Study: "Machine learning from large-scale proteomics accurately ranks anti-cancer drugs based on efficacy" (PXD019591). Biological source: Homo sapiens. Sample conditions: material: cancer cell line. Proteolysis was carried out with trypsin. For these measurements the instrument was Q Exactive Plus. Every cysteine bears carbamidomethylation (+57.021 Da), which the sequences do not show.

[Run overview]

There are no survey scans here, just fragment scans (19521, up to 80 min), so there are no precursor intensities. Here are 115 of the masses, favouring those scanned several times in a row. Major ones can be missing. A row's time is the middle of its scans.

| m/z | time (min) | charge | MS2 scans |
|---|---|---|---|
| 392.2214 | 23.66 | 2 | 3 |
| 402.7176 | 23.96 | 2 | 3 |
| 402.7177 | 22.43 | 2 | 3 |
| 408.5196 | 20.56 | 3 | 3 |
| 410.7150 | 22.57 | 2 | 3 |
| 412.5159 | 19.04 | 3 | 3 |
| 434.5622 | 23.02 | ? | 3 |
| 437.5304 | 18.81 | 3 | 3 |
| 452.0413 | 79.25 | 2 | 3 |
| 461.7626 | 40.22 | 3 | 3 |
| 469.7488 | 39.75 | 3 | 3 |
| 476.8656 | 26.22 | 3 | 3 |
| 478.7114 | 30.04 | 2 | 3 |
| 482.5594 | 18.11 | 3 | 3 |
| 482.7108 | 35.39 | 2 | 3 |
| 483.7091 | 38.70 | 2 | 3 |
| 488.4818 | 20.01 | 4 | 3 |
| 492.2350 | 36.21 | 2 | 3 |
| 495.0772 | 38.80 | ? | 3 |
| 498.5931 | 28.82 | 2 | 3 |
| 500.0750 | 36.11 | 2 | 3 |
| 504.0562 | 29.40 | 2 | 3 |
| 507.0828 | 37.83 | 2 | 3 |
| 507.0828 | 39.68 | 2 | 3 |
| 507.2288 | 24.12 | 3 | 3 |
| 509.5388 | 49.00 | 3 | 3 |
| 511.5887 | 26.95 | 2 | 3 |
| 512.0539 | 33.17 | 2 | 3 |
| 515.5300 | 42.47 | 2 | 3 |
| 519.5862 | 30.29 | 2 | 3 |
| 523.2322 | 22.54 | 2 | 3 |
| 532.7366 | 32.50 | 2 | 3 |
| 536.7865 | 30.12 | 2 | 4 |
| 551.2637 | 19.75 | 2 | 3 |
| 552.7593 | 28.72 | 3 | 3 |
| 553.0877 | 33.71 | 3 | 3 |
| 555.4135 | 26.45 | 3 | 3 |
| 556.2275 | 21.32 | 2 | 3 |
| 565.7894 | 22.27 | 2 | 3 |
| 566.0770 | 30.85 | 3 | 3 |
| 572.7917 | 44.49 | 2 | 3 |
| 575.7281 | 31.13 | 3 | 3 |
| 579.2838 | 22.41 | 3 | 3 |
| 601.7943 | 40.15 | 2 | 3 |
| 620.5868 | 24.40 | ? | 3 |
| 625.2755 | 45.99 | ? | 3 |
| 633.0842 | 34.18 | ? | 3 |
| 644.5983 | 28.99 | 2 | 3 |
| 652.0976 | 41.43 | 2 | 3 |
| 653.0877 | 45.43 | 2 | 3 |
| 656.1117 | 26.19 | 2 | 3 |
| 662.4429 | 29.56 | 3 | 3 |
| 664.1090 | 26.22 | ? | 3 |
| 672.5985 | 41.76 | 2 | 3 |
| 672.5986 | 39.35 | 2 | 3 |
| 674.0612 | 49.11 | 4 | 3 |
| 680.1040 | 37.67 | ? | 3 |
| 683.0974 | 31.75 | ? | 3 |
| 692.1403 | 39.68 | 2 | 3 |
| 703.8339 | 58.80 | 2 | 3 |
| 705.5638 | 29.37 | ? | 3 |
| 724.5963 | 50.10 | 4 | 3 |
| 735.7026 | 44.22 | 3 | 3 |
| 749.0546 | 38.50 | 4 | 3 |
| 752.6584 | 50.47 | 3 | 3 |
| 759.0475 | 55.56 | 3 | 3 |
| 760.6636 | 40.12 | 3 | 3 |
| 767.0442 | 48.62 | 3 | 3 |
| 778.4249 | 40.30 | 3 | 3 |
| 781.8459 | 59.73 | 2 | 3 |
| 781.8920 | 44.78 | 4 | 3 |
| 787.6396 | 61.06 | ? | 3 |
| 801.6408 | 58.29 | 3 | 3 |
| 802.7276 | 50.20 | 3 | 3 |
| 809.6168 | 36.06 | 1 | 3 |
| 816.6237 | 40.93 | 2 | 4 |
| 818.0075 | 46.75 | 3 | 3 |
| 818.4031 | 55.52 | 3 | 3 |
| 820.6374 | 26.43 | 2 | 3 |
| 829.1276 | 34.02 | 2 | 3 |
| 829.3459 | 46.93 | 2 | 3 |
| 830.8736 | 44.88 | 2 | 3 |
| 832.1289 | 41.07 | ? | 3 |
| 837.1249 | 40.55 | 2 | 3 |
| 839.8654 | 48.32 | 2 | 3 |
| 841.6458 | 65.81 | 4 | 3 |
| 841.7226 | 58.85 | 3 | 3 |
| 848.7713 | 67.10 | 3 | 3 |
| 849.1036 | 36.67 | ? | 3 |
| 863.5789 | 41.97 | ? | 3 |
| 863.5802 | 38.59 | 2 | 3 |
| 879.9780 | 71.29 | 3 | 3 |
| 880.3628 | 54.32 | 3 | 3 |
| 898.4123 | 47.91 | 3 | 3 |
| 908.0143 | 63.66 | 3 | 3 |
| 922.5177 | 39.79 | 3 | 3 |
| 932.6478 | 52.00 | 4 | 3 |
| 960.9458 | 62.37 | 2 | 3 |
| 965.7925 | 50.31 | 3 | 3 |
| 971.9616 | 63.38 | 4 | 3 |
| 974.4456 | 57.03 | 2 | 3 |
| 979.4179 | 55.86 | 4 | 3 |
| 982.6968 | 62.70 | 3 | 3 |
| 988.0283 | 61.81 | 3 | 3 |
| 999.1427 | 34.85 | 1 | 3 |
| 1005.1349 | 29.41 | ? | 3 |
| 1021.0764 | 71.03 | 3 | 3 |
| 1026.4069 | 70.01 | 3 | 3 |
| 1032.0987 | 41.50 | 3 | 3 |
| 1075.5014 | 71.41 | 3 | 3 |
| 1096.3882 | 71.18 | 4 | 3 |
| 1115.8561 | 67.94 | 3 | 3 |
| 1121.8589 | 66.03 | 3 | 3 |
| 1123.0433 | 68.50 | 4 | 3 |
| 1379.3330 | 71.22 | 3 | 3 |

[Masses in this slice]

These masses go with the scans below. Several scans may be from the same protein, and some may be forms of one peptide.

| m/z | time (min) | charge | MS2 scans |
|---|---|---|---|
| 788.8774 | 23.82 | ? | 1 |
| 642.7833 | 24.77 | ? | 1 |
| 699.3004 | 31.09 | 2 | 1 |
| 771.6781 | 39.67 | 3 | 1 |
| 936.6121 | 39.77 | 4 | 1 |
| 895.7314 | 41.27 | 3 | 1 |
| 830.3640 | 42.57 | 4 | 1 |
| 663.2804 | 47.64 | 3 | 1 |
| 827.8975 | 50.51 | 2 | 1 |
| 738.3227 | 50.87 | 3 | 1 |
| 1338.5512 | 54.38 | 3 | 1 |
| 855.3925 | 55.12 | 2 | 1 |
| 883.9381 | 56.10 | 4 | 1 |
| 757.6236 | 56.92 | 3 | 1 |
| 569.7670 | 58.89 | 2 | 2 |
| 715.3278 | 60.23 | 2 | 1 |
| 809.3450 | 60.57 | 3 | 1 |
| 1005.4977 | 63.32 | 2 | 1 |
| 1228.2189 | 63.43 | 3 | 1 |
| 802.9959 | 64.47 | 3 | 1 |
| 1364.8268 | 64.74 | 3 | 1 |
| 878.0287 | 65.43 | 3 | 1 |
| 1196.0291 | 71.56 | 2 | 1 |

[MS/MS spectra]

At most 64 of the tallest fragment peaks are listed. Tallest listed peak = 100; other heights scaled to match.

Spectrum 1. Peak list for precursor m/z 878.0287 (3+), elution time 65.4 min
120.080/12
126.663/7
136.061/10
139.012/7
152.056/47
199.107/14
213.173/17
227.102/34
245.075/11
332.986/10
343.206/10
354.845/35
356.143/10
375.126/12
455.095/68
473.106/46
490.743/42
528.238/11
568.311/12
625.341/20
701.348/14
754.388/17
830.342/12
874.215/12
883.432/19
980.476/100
Peak annotations: 120.080 = immonium F; 343.206 = y3; 356.143 = int(PEE); 490.743 = y10^2+; 568.311 = y6; 625.341 = y7; 754.388 = y8; 883.432 = y9; 980.476 = y10
Matches:
1. LFPEFDDSDY(ph)DEVPEEGPGAPAR	0.60
2. LFPEFDDS(ph)DYDEVPEEGPGAPAR	0.30
These differ only in where the modification sits.
Protein: Arf-GAP with Rho-GAP domain, ANK repeat and PH domain-containing protein 1 (ARAP1, Q96P48)

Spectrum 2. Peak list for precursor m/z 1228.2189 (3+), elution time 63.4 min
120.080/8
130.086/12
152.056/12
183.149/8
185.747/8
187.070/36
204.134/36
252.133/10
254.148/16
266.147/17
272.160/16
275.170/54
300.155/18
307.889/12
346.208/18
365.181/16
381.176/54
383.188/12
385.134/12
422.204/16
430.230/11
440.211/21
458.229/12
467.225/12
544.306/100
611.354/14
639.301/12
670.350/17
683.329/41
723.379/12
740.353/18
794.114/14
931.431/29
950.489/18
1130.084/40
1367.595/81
Peak annotations: 120.080 = immonium F; 130.086 = y1-NH3; 187.070 = b2; 204.134 = y2; 252.133 = int(GPP); 266.147 = int(PPA); 272.160 = a3; 275.170 = y3; 300.155 = b3; 346.208 = y4; 381.176 = int(PPAD); 383.188 = b4-H2O; 385.134 = int(GPDD); 430.230 = y5-NH3; 440.211 = b5-H2O; 458.229 = b5; 544.306 = y6; 670.350 = y8-H3PO4; 723.379 = b8; 931.431 = y10-H3PO4; 1367.595 = y14-H3PO4
Matches:
1. EGITGPPADSSKPIGPDDAIDALSSDFTCGS(ph)PTAAGK	0.90
Protein: Calpastatin (CAST, P20810)

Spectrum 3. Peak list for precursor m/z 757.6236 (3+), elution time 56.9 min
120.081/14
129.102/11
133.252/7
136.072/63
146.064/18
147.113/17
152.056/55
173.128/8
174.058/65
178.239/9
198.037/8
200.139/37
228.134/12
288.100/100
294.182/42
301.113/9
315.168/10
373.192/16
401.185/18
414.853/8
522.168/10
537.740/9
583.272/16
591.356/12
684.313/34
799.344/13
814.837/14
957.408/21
Peak annotations: 120.081 = immonium F; 129.102 = y1-H2O; 146.064 = a1; 147.113 = y1; 174.058 = b1; 200.139 = int(NI-CO); 228.134 = int(NI); 288.100 = b2; 294.182 = y2; 373.192 = a3; 401.185 = b3; 583.272 = y5; 684.313 = y6; 799.344 = y7; 814.837 = y16-H3PO4^2+; 957.408 = y9
Matches:
1. (ac)-MNISGSSCGS(ph)PNSADTSSDFK	0.65
2. (ac)-MNISGSS(ph)CGSPNSADTSSDFK	0.10
3. (ac)-MNISGS(ph)SCGSPNSADTSSDFK	0.10
4. (ac)-MNIS(ph)GSSCGSPNSADTSSDFK	0.10
These differ only in where the modification sits.
Protein: DNA endonuclease RBBP8 (RBBP8, Q99708)

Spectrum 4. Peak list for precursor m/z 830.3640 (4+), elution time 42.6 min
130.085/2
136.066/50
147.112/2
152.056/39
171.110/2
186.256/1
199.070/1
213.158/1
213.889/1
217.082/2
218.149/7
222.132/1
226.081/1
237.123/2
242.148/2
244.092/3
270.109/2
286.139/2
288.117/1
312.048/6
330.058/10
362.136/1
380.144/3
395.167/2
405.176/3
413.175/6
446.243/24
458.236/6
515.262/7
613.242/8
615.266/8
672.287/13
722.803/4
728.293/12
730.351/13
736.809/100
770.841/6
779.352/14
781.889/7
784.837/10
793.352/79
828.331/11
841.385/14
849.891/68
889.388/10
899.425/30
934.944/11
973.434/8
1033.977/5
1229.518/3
Peak annotations: 130.085 = y1-NH3; 147.112 = y1; 171.110 = int(VA); 199.070 = int(DT-H2O); 213.158 = int(LV); 217.082 = int(DT); 218.149 = y2; 226.081 = int(NE-H2O); 244.092 = int(NE); 270.109 = int(ADT-H2O); 286.139 = int(VAD); 288.117 = int(ADT); 362.136 = int(DTY-H2O); 380.144 = int(DTY); 395.167 = b4-H2O; 413.175 = b4; 446.243 = y4; 515.262 = y5-H3PO4; 613.242 = y5; 615.266 = b11^2+; 672.287 = b12^2+; 728.293 = b13-NH3^2+; 730.351 = y7-H3PO4; 736.809 = b13^2+; 784.837 = b14-NH3^2+; 793.352 = b14^2+; 828.331 = y7; 841.385 = b15-NH3^2+; 849.891 = b15^2+; 889.388 = b8; 899.425 = b16^2+; 934.944 = b17^2+; 973.434 = y9-H3PO4; 1033.977 = b19-H2O^2+; 1229.518 = b11
Matches:
1. SSTHPQHNPNENEILVADTYDQSQS(ph)PMAK	0.98
Protein: DNA endonuclease RBBP8 (RBBP8, Q99708)

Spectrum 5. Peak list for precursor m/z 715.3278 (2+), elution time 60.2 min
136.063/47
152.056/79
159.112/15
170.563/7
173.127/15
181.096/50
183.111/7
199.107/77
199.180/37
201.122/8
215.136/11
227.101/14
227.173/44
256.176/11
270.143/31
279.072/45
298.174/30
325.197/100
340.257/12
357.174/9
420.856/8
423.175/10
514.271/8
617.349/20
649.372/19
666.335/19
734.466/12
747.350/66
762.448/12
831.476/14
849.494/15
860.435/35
Peak annotations: 173.127 = int(LS-CO); 183.111 = int(LS-H2O); 199.107 = y2-H3PO4; 201.122 = int(LS); 256.176 = b2; 279.072 = y2-H2O; 298.174 = y3-H3PO4; 325.197 = b3-H3PO4; 423.175 = b3; 649.372 = b6-H3PO4; 666.335 = parent-H3PO4^2+; 747.350 = b6; 762.448 = b7-H3PO4; 849.494 = b8-H3PO4; 860.435 = b7
Matches:
1. RVS(ph)PLNLSSVT(ph)P	0.95
Protein: Cell division cycle protein 23 homolog (CDC23, Q9UJX2)

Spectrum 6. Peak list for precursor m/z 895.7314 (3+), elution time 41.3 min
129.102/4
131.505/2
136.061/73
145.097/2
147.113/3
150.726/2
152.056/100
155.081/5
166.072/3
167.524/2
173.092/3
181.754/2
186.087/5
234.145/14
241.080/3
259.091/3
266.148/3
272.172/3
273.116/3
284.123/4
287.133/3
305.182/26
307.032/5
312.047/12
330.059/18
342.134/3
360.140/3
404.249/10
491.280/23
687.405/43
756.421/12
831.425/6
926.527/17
Peak annotations: 129.102 = y1-H2O; 145.097 = a2; 147.113 = y1; 155.081 = b2-H2O; 173.092 = b2; 234.145 = y2; 284.123 = b3-H2O; 287.133 = int(TGQ); 305.182 = y3; 360.140 = int(TEE); 404.249 = y4; 491.280 = y5; 687.405 = y7; 756.421 = y8-H3PO4; 926.527 = y10-H3PO4
Matches:
1. ATEETGQAQSGQANCQGLS(ph)PVSVASK	0.90
Protein: Zinc finger transcription factor Trps1 (TRPS1, Q9UHF7)

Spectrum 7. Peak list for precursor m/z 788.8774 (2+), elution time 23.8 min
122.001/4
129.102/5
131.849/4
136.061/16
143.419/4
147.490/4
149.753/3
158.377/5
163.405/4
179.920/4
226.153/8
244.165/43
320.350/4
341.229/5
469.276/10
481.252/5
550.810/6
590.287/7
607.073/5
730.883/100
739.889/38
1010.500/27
Peak annotations: 129.102 = y1-H2O; 226.153 = y2-H2O; 244.165 = y2; 341.229 = b3; 469.276 = y4; 739.889 = parent-H3PO4^2+; 1010.500 = b10-H3PO4
Matches:
1. RALPNNTSSS(ph)PQPK	0.35
2. RALPNNTS(ph)SSPQPK	0.10
3. RALPNNTSS(ph)SPQPK	0.10
4. RALPNNT(ph)SSSPQPK	0.05
These differ only in where the modification sits.
Protein: Cellular tumor antigen p53 (TP53, P04637), if the peptide is right

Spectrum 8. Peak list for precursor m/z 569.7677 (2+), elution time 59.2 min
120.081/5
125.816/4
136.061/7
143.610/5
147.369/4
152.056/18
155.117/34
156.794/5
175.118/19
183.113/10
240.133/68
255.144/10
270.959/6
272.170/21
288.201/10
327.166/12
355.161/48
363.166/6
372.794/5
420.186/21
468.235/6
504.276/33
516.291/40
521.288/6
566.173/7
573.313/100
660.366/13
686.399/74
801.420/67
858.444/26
Peak annotations: 120.081 = immonium F; 175.118 = y1; 183.113 = b2-H3PO4; 240.133 = b3-H3PO4; 255.144 = y2-NH3; 272.170 = y2; 355.161 = b4-H3PO4; 516.291 = y4; 573.313 = y5; 686.399 = y6; 801.420 = y7; 858.444 = y8
Matches:
1. S(ph)LGDLGPFPR	0.99
Protein: Uncharacterized protein C6orf141 (C6orf141, Q5SZD1)

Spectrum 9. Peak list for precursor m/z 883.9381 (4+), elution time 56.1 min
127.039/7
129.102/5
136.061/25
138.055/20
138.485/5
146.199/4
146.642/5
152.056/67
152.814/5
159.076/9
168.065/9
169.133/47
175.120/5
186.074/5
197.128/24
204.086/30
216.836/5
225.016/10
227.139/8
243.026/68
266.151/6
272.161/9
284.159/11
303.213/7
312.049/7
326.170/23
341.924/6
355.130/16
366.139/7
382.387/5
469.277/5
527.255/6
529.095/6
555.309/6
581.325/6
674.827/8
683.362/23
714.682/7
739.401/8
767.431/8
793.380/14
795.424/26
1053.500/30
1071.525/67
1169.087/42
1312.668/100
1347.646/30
Peak annotations: 129.102 = y1-H2O; 159.076 = b2; 266.151 = int(PVS-H2O); 272.161 = b3; 284.159 = int(PVS); 303.213 = y2; 326.170 = int(PVE); 527.255 = y9^2+; 555.309 = b6; 581.325 = int(PVSPSI); 683.362 = y5; 739.401 = b8; 1053.500 = y9; 1071.525 = y19-H3PO4^2+; 1347.646 = y12-H3PO4
Matches:
1. SALPVSPSISSAPVPVEIENLPQS(ph)PGTDQHDRK	0.90
Protein: Band 4.1-like protein 5 (EPB41L5, Q9HCM4)

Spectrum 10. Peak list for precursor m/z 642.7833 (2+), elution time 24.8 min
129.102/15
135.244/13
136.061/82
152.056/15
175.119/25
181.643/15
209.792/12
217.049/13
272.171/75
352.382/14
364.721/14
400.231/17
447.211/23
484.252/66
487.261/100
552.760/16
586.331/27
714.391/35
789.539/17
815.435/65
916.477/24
Peak annotations: 175.119 = y1; 272.171 = y2; 400.231 = y3; 487.261 = y4; 586.331 = y5; 714.391 = y6; 815.435 = y7; 916.477 = y8
Matches:
1. S(ph)NSTTQVSQPR	0.55
2. SNS(ph)TTQVSQPR	0.40
These differ only in where the modification sits.
Protein: Centrosomal protein of 131 kDa (CEP131, Q9UPN4)

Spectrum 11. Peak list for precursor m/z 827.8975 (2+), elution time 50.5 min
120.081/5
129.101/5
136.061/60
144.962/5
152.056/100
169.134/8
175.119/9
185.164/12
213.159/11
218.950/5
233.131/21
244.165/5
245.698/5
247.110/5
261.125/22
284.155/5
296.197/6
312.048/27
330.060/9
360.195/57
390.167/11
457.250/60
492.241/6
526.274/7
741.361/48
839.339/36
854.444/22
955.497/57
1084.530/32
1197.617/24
Peak annotations: no ion series assigned
Matches: unidentified

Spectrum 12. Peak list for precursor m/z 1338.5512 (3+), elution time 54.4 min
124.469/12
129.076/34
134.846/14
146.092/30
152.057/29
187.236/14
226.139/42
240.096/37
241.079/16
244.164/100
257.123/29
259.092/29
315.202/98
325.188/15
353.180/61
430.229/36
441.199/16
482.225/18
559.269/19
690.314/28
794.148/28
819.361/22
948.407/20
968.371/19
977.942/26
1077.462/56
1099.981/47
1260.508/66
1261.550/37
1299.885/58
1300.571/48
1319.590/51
Peak annotations: 240.096 = b2-NH3; 244.164 = y2; 257.123 = b2; 259.092 = int(EE); 315.202 = y3; 325.188 = int(NPL); 353.180 = b3-NH3; 430.229 = y4; 441.199 = int(PLDD); 482.225 = b4-NH3; 559.269 = y5; 690.314 = y6; 819.361 = y7; 948.407 = y8; 977.942 = b16-H2O^2+; 1077.462 = y9; 1099.981 = b18-NH3^2+; 1260.508 = y11-H3PO4; 1319.590 = b22-H2O^2+
Matches:
1. QQLEEEEENFSRPQIDENPLDDNS(ph)EEEMEDAPK	0.55
2. QQLEEEEENFS(ph)RPQIDENPLDDNSEEEMEDAPK	0.35
These differ only in where the modification sits.
Protein: DnaJ homolog subfamily C member 21 (DNAJC21, Q5F1R6)

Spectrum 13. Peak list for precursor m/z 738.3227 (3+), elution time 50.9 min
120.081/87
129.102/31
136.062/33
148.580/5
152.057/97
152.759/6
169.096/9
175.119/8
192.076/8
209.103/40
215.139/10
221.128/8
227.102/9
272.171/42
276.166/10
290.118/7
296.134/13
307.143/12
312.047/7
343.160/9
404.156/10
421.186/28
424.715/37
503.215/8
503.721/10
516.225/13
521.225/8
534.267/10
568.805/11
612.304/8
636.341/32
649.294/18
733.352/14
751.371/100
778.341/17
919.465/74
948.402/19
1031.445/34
Peak annotations: 120.081 = immonium F; 129.102 = y1-H2O; 169.096 = int(PA); 209.103 = b2; 290.118 = y2-NH3; 296.134 = b3; 307.143 = y2; 343.160 = int(DLN); 404.156 = y3-NH3; 421.186 = y3; 424.715 = b9^2+; 534.267 = y4; 636.341 = b7; 649.294 = y5; 733.352 = b8-H2O; 751.371 = b8; 778.341 = y6; 919.465 = b10; 948.402 = y8-H3PO4
Matches:
1. AHSLGGLDPAFTS(ph)TEDLNCK	0.70
2. AHSLGGLDPAFT(ph)STEDLNCK	0.15
3. AHSLGGLDPAFTST(ph)EDLNCK	0.10
These differ only in where the modification sits.
Protein: Signal-induced proliferation-associated 1-like protein 3 (SIPA1L3, O60292)

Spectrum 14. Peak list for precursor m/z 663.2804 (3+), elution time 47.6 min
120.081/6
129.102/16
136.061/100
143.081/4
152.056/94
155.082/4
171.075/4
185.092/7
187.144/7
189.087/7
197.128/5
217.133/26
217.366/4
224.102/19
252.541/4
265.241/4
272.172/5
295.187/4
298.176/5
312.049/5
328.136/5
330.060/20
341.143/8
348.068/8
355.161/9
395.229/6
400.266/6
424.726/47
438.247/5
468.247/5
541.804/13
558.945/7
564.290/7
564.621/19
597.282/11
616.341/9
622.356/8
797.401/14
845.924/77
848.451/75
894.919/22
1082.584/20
Peak annotations: 120.081 = immonium F; 129.102 = y1-H2O; 395.229 = y3; 424.726 = y7^2+; 622.356 = y5; 848.451 = y7
Matches:
1. SQDADS(ph)PGSSGAPENLTFK	0.30
2. S(ph)QDADSPGSSGAPENLTFK	0.10
3. SQDADSPGSS(ph)GAPENLTFK	0.10
4. SQDADSPGS(ph)SGAPENLTFK	0.05
These differ only in where the modification sits.
Protein: Afadin (AFDN, P55196), if the peptide is right

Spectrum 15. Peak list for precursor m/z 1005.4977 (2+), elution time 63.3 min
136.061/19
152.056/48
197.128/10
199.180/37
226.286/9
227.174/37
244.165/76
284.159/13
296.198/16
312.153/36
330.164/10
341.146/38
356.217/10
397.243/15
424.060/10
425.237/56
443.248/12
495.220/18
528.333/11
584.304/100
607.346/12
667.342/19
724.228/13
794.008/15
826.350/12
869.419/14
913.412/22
Peak annotations: 199.180 = a2; 227.174 = b2; 244.165 = y2; 312.153 = int(LES-H2O); 330.164 = int(LES); 341.146 = int(PQD); 356.217 = b3; 425.237 = b4-H2O; 443.248 = b4; 584.304 = y5; 667.342 = y6-H3PO4; 869.419 = y8-H3PO4
Matches:
1. ILESITVSSLMAT(ph)PQDPK	0.90
Protein: Inner centromere protein (INCENP, Q9NQS7)

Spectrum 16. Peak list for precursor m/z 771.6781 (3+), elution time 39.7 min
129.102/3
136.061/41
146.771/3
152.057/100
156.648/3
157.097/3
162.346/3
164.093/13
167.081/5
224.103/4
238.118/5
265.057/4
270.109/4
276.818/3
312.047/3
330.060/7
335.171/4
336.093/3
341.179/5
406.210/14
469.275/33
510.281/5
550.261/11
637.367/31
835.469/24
Peak annotations: 129.102 = y1-H2O; 270.109 = b3-H2O; 336.093 = int(PAS(ph)); 469.275 = y4; 550.261 = y10^2+; 637.367 = y6; 835.469 = y8
Matches:
1. ESAAPAS(ph)PAPSPAPS(ph)PTPAPPQK	0.15
2. ESAAPAS(ph)PAPS(ph)PAPSPTPAPPQK	0.10
3. ESAAPASPAPS(ph)PAPS(ph)PTPAPPQK	0.10
4. ES(ph)AAPASPAPSPAPS(ph)PTPAPPQK	0.10
These differ only in where the modification sits.
Protein: MAP7 domain-containing protein 1 (MAP7D1, Q3KQU3), if the peptide is right

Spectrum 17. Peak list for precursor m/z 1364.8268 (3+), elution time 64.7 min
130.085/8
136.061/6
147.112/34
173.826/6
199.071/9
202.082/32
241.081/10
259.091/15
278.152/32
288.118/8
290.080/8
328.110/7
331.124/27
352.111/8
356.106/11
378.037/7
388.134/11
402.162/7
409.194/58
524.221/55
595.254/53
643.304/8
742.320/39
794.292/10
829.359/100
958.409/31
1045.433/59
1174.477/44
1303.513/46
Peak annotations: 130.085 = y1-NH3; 147.112 = y1; 202.082 = b2; 241.081 = int(EE-H2O); 259.091 = int(EE); 278.152 = y2; 288.118 = int(SEA); 290.080 = int(EC); 331.124 = b3; 388.134 = int(EEE); 402.162 = b4; 409.194 = y3; 524.221 = y4; 595.254 = y5; 643.304 = b6; 742.320 = y6; 829.359 = y7; 958.409 = y8; 1045.433 = y9; 1174.477 = y10; 1303.513 = y11
Matches:
1. NSEAQLEDEEEEEEDGLS(ph)EECEEEESESFADMMK	0.90
Protein: Pseudouridylate synthase 7 homolog (PUS7, Q96PZ0)

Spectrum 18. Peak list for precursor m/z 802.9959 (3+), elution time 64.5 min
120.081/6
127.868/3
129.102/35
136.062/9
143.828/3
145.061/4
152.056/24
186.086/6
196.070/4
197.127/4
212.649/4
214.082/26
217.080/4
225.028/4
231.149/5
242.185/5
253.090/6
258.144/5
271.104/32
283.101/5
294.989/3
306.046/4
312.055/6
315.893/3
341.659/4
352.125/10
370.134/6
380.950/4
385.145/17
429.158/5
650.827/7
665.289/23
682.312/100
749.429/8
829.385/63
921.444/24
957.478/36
Peak annotations: 120.081 = immonium F; 145.061 = b2; 214.082 = b3-H3PO4; 217.080 = int(SE); 225.028 = int(GS(ph)); 242.185 = int(LK); 253.090 = y2-H2O; 271.104 = y2; 312.055 = b3; 341.659 = y6^2+; 385.145 = y3; 429.158 = int(PDSE); 650.827 = y11^2+; 665.289 = y6-NH3; 682.312 = y6; 829.385 = y7; 921.444 = y16^2+; 957.478 = y8
Matches:
1. SGS(ph)SS(ph)PDSEITELKFPSINHD	0.55
2. S(ph)GSSS(ph)PDSEITELKFPSINHD	0.15
3. SGS(ph)S(ph)SPDSEITELKFPSINHD	0.10
4. SGSS(ph)S(ph)PDSEITELKFPSINHD	0.05
These differ only in where the modification sits.
Protein: CTP synthase 1 (CTPS1, P17812)

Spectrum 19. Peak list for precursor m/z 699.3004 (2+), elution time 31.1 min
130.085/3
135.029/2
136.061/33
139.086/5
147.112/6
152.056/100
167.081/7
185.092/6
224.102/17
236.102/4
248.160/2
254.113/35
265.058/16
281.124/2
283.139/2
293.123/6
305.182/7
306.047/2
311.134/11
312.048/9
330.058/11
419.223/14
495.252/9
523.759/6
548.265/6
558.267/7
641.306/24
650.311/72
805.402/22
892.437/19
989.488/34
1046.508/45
Peak annotations: 130.085 = y1-NH3; 147.112 = y1; 167.081 = b2-H3PO4; 185.092 = int(PS); 248.160 = y2; 254.113 = b3-H3PO4; 265.058 = b2; 305.182 = y3; 311.134 = b4-H3PO4; 419.223 = y4; 495.252 = y10^2+; 523.759 = y11^2+; 548.265 = y5; 558.267 = y12-H2O^2+; 650.311 = parent-H3PO4^2+; 805.402 = y8; 892.437 = y9; 989.488 = y10; 1046.508 = y11
Matches:
1. S(ph)PSGPSGSLENGTK	0.75
2. SPS(ph)GPSGSLENGTK	0.25
These differ only in where the modification sits.
Protein: Tripartite motif-containing protein 29 (TRIM29, Q14134)

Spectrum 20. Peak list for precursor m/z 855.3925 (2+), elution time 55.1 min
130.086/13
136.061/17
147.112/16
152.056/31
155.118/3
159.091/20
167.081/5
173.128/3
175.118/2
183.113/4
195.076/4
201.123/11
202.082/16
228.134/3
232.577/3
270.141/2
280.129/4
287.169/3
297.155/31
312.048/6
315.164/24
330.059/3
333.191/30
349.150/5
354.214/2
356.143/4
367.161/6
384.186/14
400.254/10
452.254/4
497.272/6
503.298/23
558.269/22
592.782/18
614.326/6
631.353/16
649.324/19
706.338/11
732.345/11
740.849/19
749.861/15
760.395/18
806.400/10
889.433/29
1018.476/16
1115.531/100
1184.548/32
Peak annotations: 130.086 = y1-NH3; 147.112 = y1; 159.091 = immonium W; 173.128 = a2; 183.113 = b2-H2O; 201.123 = b2; 202.082 = int(SN); 228.134 = int(NL); 287.169 = a3; 297.155 = b3-H2O; 315.164 = b3; 333.191 = y2; 356.143 = int(PEE); 497.272 = b5-H3PO4; 503.298 = y4; 558.269 = y9^2+; 592.782 = y10-H3PO4^2+; 614.326 = y5-NH3; 631.353 = y5; 649.324 = y11-H3PO4^2+; 706.338 = y12-H3PO4^2+; 749.861 = y13-H3PO4^2+; 760.395 = y6; 806.400 = parent-H3PO4^2+; 889.433 = y7; 1018.476 = y8; 1115.531 = y9; 1184.548 = y10-H3PO4
Matches:
1. ISNLS(ph)PEEEQGLWK	0.99
Protein: Protein FAM76B (FAM76B, Q5HYJ3)

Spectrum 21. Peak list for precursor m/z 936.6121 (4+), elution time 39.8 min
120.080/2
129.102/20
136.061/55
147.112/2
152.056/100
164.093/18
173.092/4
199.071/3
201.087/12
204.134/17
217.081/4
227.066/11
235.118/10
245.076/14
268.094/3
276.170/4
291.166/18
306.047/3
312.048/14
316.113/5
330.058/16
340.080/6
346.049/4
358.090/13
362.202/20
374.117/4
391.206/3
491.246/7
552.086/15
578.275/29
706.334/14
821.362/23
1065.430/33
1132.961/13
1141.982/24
Peak annotations: 120.080 = immonium F; 129.102 = y1-H2O; 147.112 = y1; 173.092 = y4-NH3^2+; 204.134 = y2; 276.170 = b2; 291.166 = y3; 316.113 = int(DEA); 362.202 = y4; 374.117 = int(EDE); 491.246 = y5; 578.275 = y6; 706.334 = y7; 821.362 = y8; 1065.430 = y10
Matches:
1. FKPHPSNMMS(ph)KLS(ph)SEDEEEDEAEDDQSEASGK	0.15
2. FKPHPSNMMS(ph)KLSS(ph)EDEEEDEAEDDQSEASGK	0.15
3. FKPHPS(ph)NMMSKLS(ph)SEDEEEDEAEDDQSEASGK	0.15
4. FKPHPSNMMSKLS(ph)S(ph)EDEEEDEAEDDQSEASGK	0.15
These differ only in where the modification sits.
Protein: Neuroguidin (NGDN, Q8NEJ9), if the peptide is right

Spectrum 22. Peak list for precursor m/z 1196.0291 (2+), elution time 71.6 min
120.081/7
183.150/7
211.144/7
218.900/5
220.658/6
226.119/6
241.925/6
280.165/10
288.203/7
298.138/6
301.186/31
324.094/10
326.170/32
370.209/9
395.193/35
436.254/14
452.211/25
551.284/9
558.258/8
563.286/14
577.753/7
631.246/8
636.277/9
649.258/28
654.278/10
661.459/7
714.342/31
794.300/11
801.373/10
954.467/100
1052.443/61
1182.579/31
Peak annotations: 183.150 = int(PL-CO); 211.144 = int(PL); 226.119 = b3-H3PO4; 301.186 = y3; 324.094 = b3; 326.170 = int(PLD); 370.209 = y4-H3PO4; 436.254 = b5-H3PO4; 551.284 = b6-H3PO4; 631.246 = b6-H2O; 649.258 = b6; 714.342 = b7-H3PO4; 794.300 = b7-H2O; 801.373 = b8-H3PO4; 954.467 = y10-H3PO4; 1052.443 = y10; 1182.579 = y12-H3PO4
Matches:
1. VGS(ph)PLDYSLVDLPSTNGQS(ph)PGK	0.85
Protein: Remodeling and spacing factor 1 (RSF1, Q96T23)

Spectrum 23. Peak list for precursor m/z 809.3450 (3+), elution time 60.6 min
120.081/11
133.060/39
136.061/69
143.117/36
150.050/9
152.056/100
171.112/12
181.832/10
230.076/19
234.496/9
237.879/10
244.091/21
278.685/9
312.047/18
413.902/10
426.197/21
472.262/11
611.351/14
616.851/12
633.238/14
Peak annotations: no ion series assigned
Matches: unassigned

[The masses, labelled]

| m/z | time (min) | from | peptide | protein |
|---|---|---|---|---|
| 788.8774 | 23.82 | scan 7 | RALPNNTSSS(ph)PQPK (only a guess) | TP53, if the peptide is right |
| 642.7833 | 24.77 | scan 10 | S(ph)NSTTQVSQPR (site uncertain) | CEP131 |
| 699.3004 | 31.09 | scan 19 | S(ph)PSGPSGSLENGTK (site uncertain) | TRIM29 |
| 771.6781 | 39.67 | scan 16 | ESAAPAS(ph)PAPSPAPS(ph)PTPAPPQK (only a guess) | MAP7D1, if the peptide is right |
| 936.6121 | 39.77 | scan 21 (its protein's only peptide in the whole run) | FKPHPSNMMS(ph)KLS(ph)SEDEEEDEAEDDQSEASGK (only a guess) | NGDN, if the peptide is right (rests on one peptide) |
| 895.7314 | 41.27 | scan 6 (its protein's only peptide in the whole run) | ATEETGQAQSGQANCQGLS(ph)PVSVASK | TRPS1 (rests on one peptide) |
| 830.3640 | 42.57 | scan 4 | SSTHPQHNPNENEILVADTYDQSQS(ph)PMAK | RBBP8 |
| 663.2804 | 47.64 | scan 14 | SQDADS(ph)PGSSGAPENLTFK (only a guess) | AFDN, if the peptide is right |
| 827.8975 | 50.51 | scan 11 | unknown | - |
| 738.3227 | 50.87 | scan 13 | AHSLGGLDPAFTS(ph)TEDLNCK (site uncertain) | SIPA1L3 |
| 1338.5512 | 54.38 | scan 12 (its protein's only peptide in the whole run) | QQLEEEEENFSRPQIDENPLDDNS(ph)EEEMEDAPK (site uncertain) | DNAJC21 (rests on one peptide) |
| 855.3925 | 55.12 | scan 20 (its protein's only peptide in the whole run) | ISNLS(ph)PEEEQGLWK | FAM76B (rests on one peptide) |
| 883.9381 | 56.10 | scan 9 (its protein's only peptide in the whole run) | SALPVSPSISSAPVPVEIENLPQS(ph)PGTDQHDRK | EPB41L5 (rests on one peptide) |
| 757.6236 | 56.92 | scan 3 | (ac)-MNISGSSCGS(ph)PNSADTSSDFK (site uncertain) | RBBP8 |
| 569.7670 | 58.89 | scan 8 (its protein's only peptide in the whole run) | S(ph)LGDLGPFPR | C6orf141 (rests on one peptide) |
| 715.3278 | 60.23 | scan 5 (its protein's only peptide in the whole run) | RVS(ph)PLNLSSVT(ph)P | CDC23 (rests on one peptide) |
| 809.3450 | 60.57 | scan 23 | unknown | - |
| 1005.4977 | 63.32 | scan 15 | ILESITVSSLMAT(ph)PQDPK | INCENP |
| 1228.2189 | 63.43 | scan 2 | EGITGPPADSSKPIGPDDAIDALSSDFTCGS(ph)PTAAGK | CAST |
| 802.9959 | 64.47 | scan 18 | SGS(ph)SS(ph)PDSEITELKFPSINHD (site uncertain) | CTPS1 |
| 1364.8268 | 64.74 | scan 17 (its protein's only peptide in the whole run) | NSEAQLEDEEEEEEDGLS(ph)EECEEEESESFADMMK | PUS7 (rests on one peptide) |
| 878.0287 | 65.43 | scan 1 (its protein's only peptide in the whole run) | LFPEFDDSDY(ph)DEVPEEGPGAPAR (site uncertain) | ARAP1 (rests on one peptide) |
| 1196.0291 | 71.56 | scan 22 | VGS(ph)PLDYSLVDLPSTNGQS(ph)PGK | RSF1 |

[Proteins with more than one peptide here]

- Scans 3 and 4: 2 peptides of DNA endonuclease RBBP8 (RBBP8, Q99708). These scans cover residues 1-21 and 209-237 of its 897 residues.